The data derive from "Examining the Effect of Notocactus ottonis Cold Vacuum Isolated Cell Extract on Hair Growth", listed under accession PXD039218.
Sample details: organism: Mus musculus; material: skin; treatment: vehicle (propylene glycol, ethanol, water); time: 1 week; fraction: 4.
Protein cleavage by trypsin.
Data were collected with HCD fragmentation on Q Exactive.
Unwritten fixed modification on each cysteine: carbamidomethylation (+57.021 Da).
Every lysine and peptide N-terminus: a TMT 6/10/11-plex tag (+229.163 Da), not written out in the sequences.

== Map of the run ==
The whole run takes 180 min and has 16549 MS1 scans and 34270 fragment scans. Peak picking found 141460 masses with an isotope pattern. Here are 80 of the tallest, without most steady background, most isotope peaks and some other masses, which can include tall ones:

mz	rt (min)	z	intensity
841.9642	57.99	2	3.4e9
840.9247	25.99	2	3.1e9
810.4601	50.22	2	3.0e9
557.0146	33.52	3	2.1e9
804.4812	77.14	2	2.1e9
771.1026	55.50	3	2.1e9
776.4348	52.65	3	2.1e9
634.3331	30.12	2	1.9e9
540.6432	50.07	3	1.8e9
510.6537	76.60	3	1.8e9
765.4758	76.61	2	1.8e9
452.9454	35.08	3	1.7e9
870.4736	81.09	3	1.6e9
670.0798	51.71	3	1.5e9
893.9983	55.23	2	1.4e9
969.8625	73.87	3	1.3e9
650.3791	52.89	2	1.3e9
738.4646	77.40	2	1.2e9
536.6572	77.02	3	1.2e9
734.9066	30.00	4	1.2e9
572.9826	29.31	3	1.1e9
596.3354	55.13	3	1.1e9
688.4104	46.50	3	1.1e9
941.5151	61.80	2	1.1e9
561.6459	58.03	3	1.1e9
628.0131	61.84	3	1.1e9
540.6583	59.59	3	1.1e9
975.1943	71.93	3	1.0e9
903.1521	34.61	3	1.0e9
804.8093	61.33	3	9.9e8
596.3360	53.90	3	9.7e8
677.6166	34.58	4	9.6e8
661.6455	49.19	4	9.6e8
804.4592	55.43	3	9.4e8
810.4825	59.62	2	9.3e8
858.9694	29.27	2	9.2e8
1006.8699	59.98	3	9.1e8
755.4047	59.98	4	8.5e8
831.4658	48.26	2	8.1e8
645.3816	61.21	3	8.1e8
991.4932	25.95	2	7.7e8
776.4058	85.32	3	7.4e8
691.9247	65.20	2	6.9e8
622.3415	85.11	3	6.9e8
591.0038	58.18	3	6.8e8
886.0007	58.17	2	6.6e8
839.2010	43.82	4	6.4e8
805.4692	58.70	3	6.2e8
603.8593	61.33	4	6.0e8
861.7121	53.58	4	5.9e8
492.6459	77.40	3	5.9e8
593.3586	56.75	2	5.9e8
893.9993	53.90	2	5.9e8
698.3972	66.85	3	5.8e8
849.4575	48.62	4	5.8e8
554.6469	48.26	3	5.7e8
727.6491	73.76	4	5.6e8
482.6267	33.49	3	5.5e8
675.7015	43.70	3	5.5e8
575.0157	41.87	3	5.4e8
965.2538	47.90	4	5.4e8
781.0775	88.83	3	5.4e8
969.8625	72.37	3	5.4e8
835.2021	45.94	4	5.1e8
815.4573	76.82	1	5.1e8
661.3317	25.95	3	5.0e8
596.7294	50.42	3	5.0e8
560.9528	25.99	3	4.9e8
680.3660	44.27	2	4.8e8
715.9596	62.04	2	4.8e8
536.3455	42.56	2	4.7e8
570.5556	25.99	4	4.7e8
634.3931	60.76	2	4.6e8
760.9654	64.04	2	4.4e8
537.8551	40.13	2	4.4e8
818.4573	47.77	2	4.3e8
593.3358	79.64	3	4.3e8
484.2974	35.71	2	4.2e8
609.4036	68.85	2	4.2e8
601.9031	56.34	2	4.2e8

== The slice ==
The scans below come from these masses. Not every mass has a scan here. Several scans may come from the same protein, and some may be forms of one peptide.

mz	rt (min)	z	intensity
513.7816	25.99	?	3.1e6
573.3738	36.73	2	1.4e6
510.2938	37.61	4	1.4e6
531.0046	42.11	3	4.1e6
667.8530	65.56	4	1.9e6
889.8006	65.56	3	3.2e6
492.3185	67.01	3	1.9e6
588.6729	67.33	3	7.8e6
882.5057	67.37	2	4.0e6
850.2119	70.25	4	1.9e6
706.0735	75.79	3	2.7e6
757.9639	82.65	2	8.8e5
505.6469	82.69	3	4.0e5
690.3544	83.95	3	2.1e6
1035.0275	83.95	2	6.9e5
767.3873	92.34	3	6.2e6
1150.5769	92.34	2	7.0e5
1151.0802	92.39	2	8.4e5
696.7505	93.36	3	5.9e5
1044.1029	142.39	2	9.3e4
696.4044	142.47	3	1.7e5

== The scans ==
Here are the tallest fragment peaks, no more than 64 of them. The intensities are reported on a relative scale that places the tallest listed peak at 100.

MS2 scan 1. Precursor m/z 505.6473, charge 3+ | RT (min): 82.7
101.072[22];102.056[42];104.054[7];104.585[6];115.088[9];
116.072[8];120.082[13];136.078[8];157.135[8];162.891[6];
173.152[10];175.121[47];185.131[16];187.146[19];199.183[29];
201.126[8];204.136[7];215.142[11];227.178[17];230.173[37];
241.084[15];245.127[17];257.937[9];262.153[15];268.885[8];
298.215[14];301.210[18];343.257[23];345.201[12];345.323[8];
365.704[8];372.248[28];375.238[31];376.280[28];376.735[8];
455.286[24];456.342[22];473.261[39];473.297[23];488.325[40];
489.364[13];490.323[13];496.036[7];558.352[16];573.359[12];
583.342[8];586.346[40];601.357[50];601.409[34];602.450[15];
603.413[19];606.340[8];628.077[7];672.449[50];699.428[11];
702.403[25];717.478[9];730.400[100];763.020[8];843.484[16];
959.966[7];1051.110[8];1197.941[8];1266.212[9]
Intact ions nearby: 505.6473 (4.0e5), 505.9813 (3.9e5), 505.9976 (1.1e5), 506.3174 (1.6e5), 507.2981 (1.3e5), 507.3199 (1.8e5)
Sequence: AATQELALLISR
Match confidence: 99%
Other possibilities: none found
Source protein: Envoplakin (Evpl, Q9D952, Mus musculus)
Fragment assignments: 101.072 = imm. Q; 102.056 = imm. E; 157.135 = int LA-CO; 175.121 = y1; 185.131 = int LA; 199.183 = int LL-CO; 201.126 = int IS; 227.178 = int LL; 230.173 = cleaved tag; 245.127 = y2-NH3; 262.153 = y2; 298.215 = int LAL; 301.210 = b1; 372.248 = b2; 375.238 = y3; 455.286 = b3-H2O; 473.297 = b3; 488.325 = y4; 573.359 = a4; 583.342 = b4-H2O; 601.357 = b4; 601.409 = y5; 672.449 = y6; 702.403 = a5; 730.400 = b5; 843.484 = b6

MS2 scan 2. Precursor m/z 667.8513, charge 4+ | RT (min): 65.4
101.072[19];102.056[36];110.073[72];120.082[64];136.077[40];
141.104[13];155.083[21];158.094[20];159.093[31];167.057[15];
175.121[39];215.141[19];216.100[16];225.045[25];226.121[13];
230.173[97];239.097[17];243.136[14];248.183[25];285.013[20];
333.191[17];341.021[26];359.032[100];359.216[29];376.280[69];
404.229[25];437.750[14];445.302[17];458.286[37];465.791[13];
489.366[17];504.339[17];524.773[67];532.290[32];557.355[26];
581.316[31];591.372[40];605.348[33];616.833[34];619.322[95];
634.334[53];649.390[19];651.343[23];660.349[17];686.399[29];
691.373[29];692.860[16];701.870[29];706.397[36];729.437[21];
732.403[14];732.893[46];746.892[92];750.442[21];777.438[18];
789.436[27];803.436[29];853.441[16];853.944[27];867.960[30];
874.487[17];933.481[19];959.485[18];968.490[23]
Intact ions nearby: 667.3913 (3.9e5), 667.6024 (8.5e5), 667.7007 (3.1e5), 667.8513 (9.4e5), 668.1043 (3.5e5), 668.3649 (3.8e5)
Sequence: EVVEFYRDPQLESNLSQAASR with an M+1 precursor
Match confidence: 99%
Other possibilities: none found
Source protein: Envoplakin (Evpl, Q9D952, Mus musculus)
Fragment assignments: 101.072 = imm. Q; 102.056 = imm. E; 120.082 = imm. F; 136.077 = imm. Y; 158.094 = y1-NH3; 175.121 = y1; 230.173 = cleaved tag; 333.191 = y3; 359.216 = b1; 404.229 = y4; 458.286 = b2; 532.290 = y5; 557.355 = b3; 619.322 = y6; 634.334 = b8^2+; 686.399 = b4; 732.403 = y7; 746.892 = b10^2+; 803.436 = b11^2+; 867.960 = b12^2+; 933.481 = y9; 959.485 = b14-H2O^2+; 968.490 = b14^2+

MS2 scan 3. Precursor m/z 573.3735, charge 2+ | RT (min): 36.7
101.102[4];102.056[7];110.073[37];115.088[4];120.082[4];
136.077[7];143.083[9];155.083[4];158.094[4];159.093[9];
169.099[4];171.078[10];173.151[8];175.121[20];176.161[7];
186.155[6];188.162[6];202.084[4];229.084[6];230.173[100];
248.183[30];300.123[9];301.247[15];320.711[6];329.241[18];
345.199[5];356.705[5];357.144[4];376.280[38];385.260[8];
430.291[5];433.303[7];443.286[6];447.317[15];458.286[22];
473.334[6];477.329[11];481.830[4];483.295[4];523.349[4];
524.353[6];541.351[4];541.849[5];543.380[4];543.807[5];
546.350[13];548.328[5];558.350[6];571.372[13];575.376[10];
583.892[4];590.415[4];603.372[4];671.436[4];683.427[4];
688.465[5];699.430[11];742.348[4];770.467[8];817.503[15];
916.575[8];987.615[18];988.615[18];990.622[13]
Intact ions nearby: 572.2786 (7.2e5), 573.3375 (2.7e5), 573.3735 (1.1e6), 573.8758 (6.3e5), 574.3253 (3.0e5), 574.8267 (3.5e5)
Sequence: VELAGAK
Match confidence: 95%
Other possibilities: none found
Source protein: Septin-9 (Septin9, Q80UG5, Mus musculus)
Fragment assignments: 102.056 = imm. E; 230.173 = cleaved tag; 301.247 = a1; 329.241 = b1; 376.280 = y1; 430.291 = a2; 447.317 = y2; 458.286 = b2; 543.380 = a3; 558.350 = y4-NH3; 571.372 = b3; 575.376 = y4; 671.436 = y5-NH3; 688.465 = y5; 699.430 = b5; 770.467 = b6; 817.503 = y6

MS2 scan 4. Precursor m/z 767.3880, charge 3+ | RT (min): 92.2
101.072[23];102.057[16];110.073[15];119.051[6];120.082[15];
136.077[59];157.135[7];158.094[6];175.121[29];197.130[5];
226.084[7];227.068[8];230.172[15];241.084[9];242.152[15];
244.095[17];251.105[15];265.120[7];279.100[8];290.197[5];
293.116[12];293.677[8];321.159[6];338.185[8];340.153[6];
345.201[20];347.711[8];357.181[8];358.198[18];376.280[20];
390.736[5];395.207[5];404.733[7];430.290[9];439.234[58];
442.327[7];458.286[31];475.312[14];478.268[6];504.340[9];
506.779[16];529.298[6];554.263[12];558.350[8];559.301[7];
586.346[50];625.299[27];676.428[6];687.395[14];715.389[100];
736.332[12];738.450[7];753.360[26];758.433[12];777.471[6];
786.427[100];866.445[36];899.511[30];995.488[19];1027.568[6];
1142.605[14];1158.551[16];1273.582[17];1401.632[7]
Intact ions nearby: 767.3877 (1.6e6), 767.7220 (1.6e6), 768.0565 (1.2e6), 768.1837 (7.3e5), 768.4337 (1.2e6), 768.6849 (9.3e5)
Sequence: DLQEALQDYELQADTYR
Match confidence: 99%
Other possibilities: none found
Source protein: Envoplakin (Evpl, Q9D952, Mus musculus)
Fragment assignments: 101.072 = imm. Q; 102.057 = imm. E; 136.077 = imm. Y; 158.094 = y1-NH3; 175.121 = y1; 230.172 = cleaved tag; 242.152 = int LQ; 244.095 = int QD; 251.105 = int DY-CO; 265.120 = int TY; 279.100 = int DY; 293.116 = int YE; 321.159 = y2-NH3; 338.185 = y2; 345.201 = b1; 357.181 = int LQD; 430.290 = a2; 439.234 = y3; 458.286 = b2; 554.263 = y4; 558.350 = a3; 586.346 = b3; 625.299 = y5; 687.395 = a4; 715.389 = b4; 736.332 = y6-NH3; 753.360 = y6; 758.433 = a5; 786.427 = b5; 866.445 = y7; 899.511 = b6; 995.488 = y8; 1027.568 = b7; 1142.605 = b8; 1158.551 = y9; 1273.582 = y10; 1401.632 = y11

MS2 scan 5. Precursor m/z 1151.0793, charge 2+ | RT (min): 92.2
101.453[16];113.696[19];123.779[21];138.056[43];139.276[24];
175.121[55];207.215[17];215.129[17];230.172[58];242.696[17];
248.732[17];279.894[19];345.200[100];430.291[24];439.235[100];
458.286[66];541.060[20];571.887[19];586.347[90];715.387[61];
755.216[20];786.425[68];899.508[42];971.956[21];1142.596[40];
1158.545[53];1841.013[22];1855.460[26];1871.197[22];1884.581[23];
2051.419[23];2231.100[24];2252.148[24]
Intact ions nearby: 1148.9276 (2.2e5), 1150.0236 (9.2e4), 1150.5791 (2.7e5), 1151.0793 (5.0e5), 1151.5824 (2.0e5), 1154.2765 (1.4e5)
Sequence: DLQEALQDYELQADTYR with an M+1 precursor
Match confidence: 99%
Other possibilities: none found
Source protein: Envoplakin (Evpl, Q9D952, Mus musculus)
Fragment assignments: 175.121 = y1; 230.172 = cleaved tag; 345.200 = b1; 430.291 = a2; 439.235 = y3; 458.286 = b2; 586.347 = b3; 715.387 = b4; 786.425 = b5; 899.508 = b6; 1142.596 = b8; 1158.545 = y9

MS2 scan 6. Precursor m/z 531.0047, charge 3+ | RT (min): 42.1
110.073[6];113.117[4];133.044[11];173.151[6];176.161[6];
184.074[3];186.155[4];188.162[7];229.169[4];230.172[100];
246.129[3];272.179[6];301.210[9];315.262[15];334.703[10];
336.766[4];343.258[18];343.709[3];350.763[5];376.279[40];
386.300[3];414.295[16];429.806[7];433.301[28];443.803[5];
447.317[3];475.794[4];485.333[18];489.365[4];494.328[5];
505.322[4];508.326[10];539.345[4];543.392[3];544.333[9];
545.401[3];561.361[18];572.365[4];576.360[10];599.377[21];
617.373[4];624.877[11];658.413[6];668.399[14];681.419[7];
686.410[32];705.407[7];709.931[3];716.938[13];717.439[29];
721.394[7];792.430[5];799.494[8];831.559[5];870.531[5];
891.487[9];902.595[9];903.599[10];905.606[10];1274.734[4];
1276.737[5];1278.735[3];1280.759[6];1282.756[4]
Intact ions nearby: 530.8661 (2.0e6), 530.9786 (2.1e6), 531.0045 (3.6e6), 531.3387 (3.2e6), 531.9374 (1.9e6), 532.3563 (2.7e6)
Sequence: LKWEAEK
Match confidence: 99%
Other possibilities: none found
Source protein: Zinc-alpha-2-glycoprotein (Azgp1, Q64726, Mus musculus)
Fragment assignments: 230.172 = cleaved tag; 315.262 = a1; 343.258 = b1; 350.763 = b2^2+; 376.279 = y1; 443.803 = b3^2+; 505.322 = y2; 508.326 = b4^2+; 576.360 = y3; 624.877 = y6^2+; 705.407 = y4; 891.487 = y5

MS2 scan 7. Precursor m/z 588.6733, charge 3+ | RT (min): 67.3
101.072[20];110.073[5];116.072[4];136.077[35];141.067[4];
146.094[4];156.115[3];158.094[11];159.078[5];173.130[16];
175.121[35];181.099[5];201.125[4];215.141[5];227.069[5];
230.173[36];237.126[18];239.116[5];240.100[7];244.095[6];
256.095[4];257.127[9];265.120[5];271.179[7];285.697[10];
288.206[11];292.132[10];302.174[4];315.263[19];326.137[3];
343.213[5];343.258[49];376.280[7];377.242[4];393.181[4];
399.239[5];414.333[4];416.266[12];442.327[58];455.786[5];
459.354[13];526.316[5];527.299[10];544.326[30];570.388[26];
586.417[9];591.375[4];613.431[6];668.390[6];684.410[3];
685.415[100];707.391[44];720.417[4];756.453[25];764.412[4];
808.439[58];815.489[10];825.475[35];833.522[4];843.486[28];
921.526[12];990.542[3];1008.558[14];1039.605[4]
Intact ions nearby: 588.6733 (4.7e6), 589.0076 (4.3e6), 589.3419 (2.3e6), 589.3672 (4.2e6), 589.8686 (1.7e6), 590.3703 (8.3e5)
Sequence: IVQDASLTYQQLR
Match confidence: 99%
Other possibilities: none found
Source protein: Envoplakin (Evpl, Q9D952, Mus musculus)
Fragment assignments: 101.072 = imm. Q; 136.077 = imm. Y; 141.067 = int AS-H2O; 158.094 = y1-NH3; 159.078 = int AS; 173.130 = int SL-CO; 175.121 = y1; 201.125 = int SL; 215.141 = int LT; 230.173 = cleaved tag; 237.126 = int TY-CO; 244.095 = int QD; 257.127 = int QQ; 265.120 = int TY; 271.179 = y2-NH3; 288.206 = y2; 292.132 = int YQ; 302.174 = int SLT; 315.263 = a1; 343.258 = b1; 393.181 = int TYQ; 399.239 = y3-NH3; 414.333 = a2; 416.266 = y3; 442.327 = b2; 526.316 = y4-H2O; 527.299 = y4-NH3; 544.326 = y4; 570.388 = b3; 668.390 = b4-NH3; 685.415 = b4; 707.391 = y5; 756.453 = b5; 808.439 = y6; 815.489 = a6; 825.475 = b6-H2O; 843.486 = b6; 921.526 = y7; 990.542 = y8-H2O; 1008.558 = y8; 1039.605 = b8-H2O

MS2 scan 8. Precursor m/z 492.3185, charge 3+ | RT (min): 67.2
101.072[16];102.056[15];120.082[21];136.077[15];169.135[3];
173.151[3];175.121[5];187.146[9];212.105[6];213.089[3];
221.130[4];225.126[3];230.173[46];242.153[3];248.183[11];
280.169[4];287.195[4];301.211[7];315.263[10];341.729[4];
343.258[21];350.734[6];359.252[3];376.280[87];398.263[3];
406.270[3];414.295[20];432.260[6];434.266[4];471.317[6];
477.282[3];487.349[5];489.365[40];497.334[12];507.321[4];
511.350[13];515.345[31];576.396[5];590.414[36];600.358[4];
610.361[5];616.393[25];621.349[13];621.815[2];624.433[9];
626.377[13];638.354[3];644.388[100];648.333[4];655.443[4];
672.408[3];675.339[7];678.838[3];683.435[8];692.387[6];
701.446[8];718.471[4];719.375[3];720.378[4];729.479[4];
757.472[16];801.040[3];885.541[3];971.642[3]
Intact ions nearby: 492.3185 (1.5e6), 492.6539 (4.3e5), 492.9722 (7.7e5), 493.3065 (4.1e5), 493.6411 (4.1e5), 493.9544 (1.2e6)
Sequence: LATELQTLK
Match confidence: 99%
Other possibilities: none found
Source protein: Envoplakin (Evpl, Q9D952, Mus musculus)
Fragment assignments: 101.072 = imm. Q; 102.056 = imm. E; 230.173 = cleaved tag; 242.153 = int LQ; 287.195 = y3-NH3^2+; 315.263 = a1; 343.258 = b1; 350.734 = y4-H2O^2+; 359.252 = y1-NH3; 376.280 = y1; 414.295 = b2; 487.349 = a3; 489.365 = y2; 497.334 = b3-H2O; 515.345 = b3; 590.414 = y3; 616.393 = a4; 626.377 = b4-H2O; 644.388 = b4; 701.446 = y4-NH3; 718.471 = y4; 729.479 = a5; 757.472 = b5; 885.541 = b6

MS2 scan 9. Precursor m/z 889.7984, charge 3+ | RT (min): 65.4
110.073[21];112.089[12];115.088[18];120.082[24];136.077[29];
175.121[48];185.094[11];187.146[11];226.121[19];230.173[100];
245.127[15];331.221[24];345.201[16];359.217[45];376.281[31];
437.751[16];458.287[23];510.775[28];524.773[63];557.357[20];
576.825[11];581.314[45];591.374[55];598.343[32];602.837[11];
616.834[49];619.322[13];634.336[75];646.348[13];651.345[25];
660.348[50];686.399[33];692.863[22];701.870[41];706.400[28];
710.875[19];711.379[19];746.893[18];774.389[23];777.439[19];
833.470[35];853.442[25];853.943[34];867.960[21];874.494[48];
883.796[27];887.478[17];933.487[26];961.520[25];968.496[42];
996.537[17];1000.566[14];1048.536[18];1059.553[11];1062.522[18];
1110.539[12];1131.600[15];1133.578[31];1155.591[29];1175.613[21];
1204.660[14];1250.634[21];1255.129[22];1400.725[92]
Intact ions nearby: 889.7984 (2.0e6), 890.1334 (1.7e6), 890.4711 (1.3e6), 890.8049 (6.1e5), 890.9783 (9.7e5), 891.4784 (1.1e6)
Sequence: EVVEFYRDPQLESNLSQAASR
Match confidence: 99%
Other possibilities: none found
Source protein: Envoplakin (Evpl, Q9D952, Mus musculus)
Fragment assignments: 112.089 = imm. R-NH3; 120.082 = imm. F; 136.077 = imm. Y; 175.121 = y1; 230.173 = cleaved tag; 245.127 = y2-NH3; 331.221 = a1; 359.217 = b1; 458.287 = b2; 557.357 = b3; 576.825 = b7^2+; 619.322 = y6; 634.336 = b8^2+; 686.399 = b4; 746.893 = b10^2+; 833.470 = b5; 867.960 = b12^2+; 883.796 = parent-H2O^3+; 933.487 = y9; 968.496 = b14^2+; 996.537 = b6; 1059.553 = b16-H2O^2+; 1062.522 = y10; 1175.613 = y11; 1250.634 = b8-NH3; 1400.725 = y13

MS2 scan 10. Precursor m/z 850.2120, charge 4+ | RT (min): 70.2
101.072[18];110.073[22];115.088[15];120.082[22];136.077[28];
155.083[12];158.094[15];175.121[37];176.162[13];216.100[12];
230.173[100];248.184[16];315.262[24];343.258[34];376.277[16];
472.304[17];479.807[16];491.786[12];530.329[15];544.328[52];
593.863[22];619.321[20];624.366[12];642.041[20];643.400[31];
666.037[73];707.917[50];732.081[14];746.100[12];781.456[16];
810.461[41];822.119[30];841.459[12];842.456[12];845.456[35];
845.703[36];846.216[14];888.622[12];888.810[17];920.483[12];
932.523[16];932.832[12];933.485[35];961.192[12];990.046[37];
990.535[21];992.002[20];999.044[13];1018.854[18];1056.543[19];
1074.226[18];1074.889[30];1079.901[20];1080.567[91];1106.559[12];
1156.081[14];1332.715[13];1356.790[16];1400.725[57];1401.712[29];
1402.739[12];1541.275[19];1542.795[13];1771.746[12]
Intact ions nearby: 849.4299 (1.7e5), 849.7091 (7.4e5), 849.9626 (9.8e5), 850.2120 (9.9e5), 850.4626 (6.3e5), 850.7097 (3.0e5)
Sequence: LEEKEVVEFYRDPQLESNLSQAASR with an M+2 precursor
Match confidence: 99%
Other possibilities: none found
Source protein: Envoplakin (Evpl, Q9D952, Mus musculus)
Fragment assignments: 101.072 = imm. Q; 120.082 = imm. F; 136.077 = imm. Y; 158.094 = y1-NH3; 175.121 = y1; 216.100 = int SQ; 230.173 = cleaved tag; 315.262 = a1; 343.258 = b1; 472.304 = b2; 479.807 = b4^2+; 544.328 = b5^2+; 593.863 = b6^2+; 619.321 = y6; 643.400 = b7^2+; 666.037 = b12^3+; 707.917 = b8^2+; 781.456 = b9^2+; 845.456 = parent-NH3^4+; 845.703 = parent-NH3^4+ 13C; 888.810 = b18^3+; 932.523 = b11-NH3^2+; 933.485 = y9; 990.046 = b12-NH3^2+; 1332.715 = b18^2+; 1400.725 = y13

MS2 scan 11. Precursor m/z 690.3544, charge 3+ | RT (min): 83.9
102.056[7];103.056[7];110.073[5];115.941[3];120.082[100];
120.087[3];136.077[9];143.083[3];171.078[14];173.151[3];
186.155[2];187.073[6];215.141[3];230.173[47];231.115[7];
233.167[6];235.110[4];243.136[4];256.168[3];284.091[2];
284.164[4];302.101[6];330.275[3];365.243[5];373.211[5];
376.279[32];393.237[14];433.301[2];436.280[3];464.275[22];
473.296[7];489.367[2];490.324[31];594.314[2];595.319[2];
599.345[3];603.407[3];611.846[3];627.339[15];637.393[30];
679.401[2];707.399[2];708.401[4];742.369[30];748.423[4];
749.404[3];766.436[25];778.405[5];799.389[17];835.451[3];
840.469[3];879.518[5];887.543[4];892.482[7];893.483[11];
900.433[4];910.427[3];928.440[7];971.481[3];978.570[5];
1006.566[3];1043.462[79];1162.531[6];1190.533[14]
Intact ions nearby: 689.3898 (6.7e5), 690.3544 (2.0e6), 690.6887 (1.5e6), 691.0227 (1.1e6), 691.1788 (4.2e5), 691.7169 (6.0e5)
Sequence: YAYDGEDFIEFNK
Match confidence: 99%
Other possibilities: none found
Source protein: Zinc-alpha-2-glycoprotein (Azgp1, Q64726, Mus musculus)
Fragment assignments: 102.056 = imm. E; 120.082 = imm. F; 136.077 = imm. Y; 187.073 = int GE; 215.141 = int IE-CO; 230.173 = cleaved tag; 235.110 = int AY; 243.136 = int IE; 284.091 = int DGE-H2O; 302.101 = int DGE; 365.243 = a1; 376.279 = y1; 393.237 = b1; 436.280 = a2; 464.275 = b2; 473.296 = y2-NH3; 490.324 = y2; 599.345 = a3; 627.339 = b3; 637.393 = y3; 742.369 = b4; 748.423 = y4-H2O; 749.404 = y4-NH3; 766.436 = y4; 799.389 = b5; 879.518 = y5; 900.433 = a6; 910.427 = b6-H2O; 928.440 = b6; 1043.462 = b7; 1162.531 = a8; 1190.533 = b8

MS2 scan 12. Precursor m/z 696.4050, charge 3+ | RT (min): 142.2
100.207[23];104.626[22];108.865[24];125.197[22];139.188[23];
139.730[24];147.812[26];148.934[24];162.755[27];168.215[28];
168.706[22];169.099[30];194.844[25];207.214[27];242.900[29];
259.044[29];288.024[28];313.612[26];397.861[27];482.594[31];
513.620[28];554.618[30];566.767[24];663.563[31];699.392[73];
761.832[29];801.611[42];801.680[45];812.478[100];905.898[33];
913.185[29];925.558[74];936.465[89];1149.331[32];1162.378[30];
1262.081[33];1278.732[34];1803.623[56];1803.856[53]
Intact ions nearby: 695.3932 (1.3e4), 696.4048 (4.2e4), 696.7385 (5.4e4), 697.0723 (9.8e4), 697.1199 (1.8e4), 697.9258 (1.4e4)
Sequence: DPLSGLLLLPAMLEGYR
Match confidence: 90%
Other possibilities: none found
Source protein: Envoplakin (Evpl, Q9D952, Mus musculus)
Fragment assignments: 699.392 = b5; 812.478 = b6; 925.558 = b7; 936.465 = y8

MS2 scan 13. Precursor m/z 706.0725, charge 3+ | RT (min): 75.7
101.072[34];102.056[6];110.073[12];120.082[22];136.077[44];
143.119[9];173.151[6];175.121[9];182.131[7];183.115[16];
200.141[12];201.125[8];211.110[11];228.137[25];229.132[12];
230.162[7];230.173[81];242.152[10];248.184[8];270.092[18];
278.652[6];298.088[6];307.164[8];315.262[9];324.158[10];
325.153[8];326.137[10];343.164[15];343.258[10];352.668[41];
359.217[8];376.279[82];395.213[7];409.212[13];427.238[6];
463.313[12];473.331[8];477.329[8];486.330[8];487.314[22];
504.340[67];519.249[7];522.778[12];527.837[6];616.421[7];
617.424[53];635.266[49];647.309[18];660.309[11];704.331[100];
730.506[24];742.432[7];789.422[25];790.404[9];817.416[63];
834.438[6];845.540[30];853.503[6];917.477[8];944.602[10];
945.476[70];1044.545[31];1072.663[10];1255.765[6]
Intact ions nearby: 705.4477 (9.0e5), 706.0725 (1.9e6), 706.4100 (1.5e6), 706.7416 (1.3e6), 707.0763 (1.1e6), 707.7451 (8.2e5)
Sequence: ECQGLQVQVDLLQK
Match confidence: 99%
Other possibilities: none found
Source protein: Envoplakin (Evpl, Q9D952, Mus musculus)
Fragment assignments: 101.072 = imm. Q; 102.056 = imm. E; 200.141 = int QV-CO; 228.137 = int QV; 230.173 = cleaved tag; 242.152 = int LQ; 343.164 = int QVD; 359.217 = b1; 376.279 = y1; 486.330 = y2-H2O; 487.314 = y2-NH3; 504.340 = y2; 519.249 = b2; 527.837 = y7-H2O^2+; 617.424 = y3; 647.309 = b3; 704.331 = b4; 730.506 = y4; 789.422 = a5; 817.416 = b5; 845.540 = y5; 917.477 = a6; 944.602 = y6; 945.476 = b6; 1044.545 = b7; 1072.663 = y7

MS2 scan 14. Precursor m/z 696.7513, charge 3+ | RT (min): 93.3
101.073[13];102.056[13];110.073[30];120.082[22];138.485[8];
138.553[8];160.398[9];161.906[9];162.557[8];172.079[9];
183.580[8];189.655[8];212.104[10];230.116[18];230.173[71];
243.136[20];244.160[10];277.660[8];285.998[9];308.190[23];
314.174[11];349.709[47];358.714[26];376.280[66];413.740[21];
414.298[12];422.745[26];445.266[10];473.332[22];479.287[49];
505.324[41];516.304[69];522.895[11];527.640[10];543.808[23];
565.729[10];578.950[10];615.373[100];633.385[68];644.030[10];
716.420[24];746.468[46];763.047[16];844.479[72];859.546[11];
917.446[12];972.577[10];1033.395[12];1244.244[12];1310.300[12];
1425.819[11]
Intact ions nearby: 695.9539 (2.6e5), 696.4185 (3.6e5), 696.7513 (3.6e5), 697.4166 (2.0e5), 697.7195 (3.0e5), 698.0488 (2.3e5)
Sequence: SQAVTQLEAAILQEK with an M+1 precursor
Match confidence: 99%
Other possibilities: none found
Source protein: Envoplakin (Evpl, Q9D952, Mus musculus)
Fragment assignments: 101.073 = imm. Q; 102.056 = imm. E; 212.104 = int TQ-H2O; 230.116 = int TQ; 230.173 = cleaved tag; 243.136 = int LE; 244.160 = y2-H2O^2+; 308.190 = y3-H2O^2+; 314.174 = int LEA; 376.280 = y1; 445.266 = b2; 505.324 = y2; 516.304 = b3; 615.373 = b4; 633.385 = y3; 716.420 = b5; 746.468 = y4; 844.479 = b6; 859.546 = y5

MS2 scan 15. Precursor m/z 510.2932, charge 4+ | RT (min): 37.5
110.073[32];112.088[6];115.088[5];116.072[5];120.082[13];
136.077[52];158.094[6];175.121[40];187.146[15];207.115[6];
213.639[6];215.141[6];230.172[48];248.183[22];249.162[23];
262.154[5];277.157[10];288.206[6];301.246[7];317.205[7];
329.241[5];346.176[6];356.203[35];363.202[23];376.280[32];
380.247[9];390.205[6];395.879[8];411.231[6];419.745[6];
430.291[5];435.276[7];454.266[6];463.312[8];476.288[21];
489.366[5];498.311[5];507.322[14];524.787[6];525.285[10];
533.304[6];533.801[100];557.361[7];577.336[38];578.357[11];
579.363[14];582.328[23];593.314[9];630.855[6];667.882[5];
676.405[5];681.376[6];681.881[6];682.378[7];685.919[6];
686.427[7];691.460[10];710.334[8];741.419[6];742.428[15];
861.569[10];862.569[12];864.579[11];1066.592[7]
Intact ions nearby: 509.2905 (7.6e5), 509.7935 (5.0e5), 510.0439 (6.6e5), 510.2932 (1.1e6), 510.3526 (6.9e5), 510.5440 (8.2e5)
Sequence: SHLDRIDPPTVTITSR with an M+1 precursor
Match confidence: 99%
Other possibilities: none found
Source protein: Zinc-alpha-2-glycoprotein (Azgp1, Q64726, Mus musculus)
Fragment assignments: 110.073 = imm. H; 112.088 = imm. R-NH3; 158.094 = y1-NH3; 175.121 = y1; 187.146 = int TI-CO; 215.141 = int TI; 230.172 = cleaved tag; 262.154 = y2; 317.205 = b1; 346.176 = y3-NH3; 356.203 = b7^3+; 363.202 = y3; 411.231 = b5-NH3^2+; 419.745 = b5^2+; 454.266 = b2; 476.288 = y4; 498.311 = int LDRI; 525.285 = b7-NH3^2+; 533.801 = b7^2+; 577.336 = y5; 582.328 = b8^2+; 630.855 = b9^2+; 676.405 = y6; 681.376 = b10^2+; 681.881 = b10^2+ 13C; 682.378 = b4; 1066.592 = b7

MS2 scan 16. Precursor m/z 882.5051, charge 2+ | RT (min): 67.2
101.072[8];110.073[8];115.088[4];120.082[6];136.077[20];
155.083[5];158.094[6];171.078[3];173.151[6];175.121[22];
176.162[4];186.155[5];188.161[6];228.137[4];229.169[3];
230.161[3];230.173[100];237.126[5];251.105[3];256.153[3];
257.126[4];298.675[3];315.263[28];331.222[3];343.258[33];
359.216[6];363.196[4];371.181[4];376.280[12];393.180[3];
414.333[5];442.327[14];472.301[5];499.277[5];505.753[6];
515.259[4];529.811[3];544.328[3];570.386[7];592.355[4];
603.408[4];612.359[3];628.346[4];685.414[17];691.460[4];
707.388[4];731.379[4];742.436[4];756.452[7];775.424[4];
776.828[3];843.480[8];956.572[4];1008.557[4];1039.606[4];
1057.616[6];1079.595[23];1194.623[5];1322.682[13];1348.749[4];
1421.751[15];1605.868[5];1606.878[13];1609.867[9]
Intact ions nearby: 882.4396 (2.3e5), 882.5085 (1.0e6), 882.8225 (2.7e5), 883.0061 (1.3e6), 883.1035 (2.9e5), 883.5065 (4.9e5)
Same neutral mass as scan 7, in a different charge state and at about the same time. The peaks in common include that scan's b3, b4, b5, b6, y1, y4, y5 and y8.
Sequence: IVQDASLTYQQLR
Match confidence: 99%
Other possibilities: none found
Source protein: Envoplakin (Evpl, Q9D952, Mus musculus)
Fragment assignments: 101.072 = imm. Q; 136.077 = imm. Y; 158.094 = y1-NH3; 175.121 = y1; 228.137 = int VQ; 230.173 = cleaved tag; 257.126 = int QQ; 315.263 = a1; 343.258 = b1; 393.180 = int TYQ; 414.333 = a2; 442.327 = b2; 544.328 = y4; 570.386 = b3; 685.414 = b4; 707.388 = y5; 756.452 = b5; 843.480 = b6; 956.572 = b7; 1008.557 = y8; 1039.606 = b8-H2O; 1057.616 = b8; 1079.595 = y9; 1194.623 = y10; 1322.682 = y11; 1348.749 = b10; 1421.751 = y12

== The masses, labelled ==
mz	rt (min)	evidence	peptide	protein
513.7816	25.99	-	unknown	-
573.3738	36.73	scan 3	VELAGAK	Septin9
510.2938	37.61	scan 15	SHLDRIDPPTVTITSR with an M+1 precursor	Azgp1
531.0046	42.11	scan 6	LKWEAEK	Azgp1
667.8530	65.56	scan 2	EVVEFYRDPQLESNLSQAASR with an M+1 precursor	Evpl
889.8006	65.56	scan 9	EVVEFYRDPQLESNLSQAASR	Evpl
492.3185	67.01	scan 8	LATELQTLK	Evpl
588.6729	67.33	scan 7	IVQDASLTYQQLR	Evpl
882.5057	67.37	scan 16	IVQDASLTYQQLR	Evpl
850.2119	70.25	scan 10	LEEKEVVEFYRDPQLESNLSQAASR with an M+2 precursor	Evpl
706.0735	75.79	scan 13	ECQGLQVQVDLLQK	Evpl
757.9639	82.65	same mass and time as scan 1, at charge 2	AATQELALLISR	Evpl
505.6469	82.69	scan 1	AATQELALLISR	Evpl
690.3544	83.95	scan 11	YAYDGEDFIEFNK	Azgp1
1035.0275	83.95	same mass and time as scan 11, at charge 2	YAYDGEDFIEFNK	Azgp1
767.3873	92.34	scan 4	DLQEALQDYELQADTYR	Evpl
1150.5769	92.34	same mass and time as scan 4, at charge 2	DLQEALQDYELQADTYR	Evpl
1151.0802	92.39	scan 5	DLQEALQDYELQADTYR with an M+1 precursor	Evpl
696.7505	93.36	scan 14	SQAVTQLEAAILQEK with an M+1 precursor	Evpl
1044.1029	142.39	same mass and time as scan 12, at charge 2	DPLSGLLLLPAMLEGYR	Evpl
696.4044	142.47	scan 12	DPLSGLLLLPAMLEGYR	Evpl

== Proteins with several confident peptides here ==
- Scans 1, 2, 4, 5, 7, 8, 9, 10, 12, 13, 14 and 16: 9 peptides of Envoplakin (Evpl, Q9D952, Mus musculus). These scans cover residues 34-45, 481-489, 744-756, 813-829, 955-979, 1499-1512, 1636-1650 and 2004-2020 of its 2035 residues.
- Scans 6, 11 and 15: 3 peptides of Zinc-alpha-2-glycoprotein (Azgp1, Q64726, Mus musculus). These scans cover residues 132-144, 161-167 and 194-209 of its 307 residues.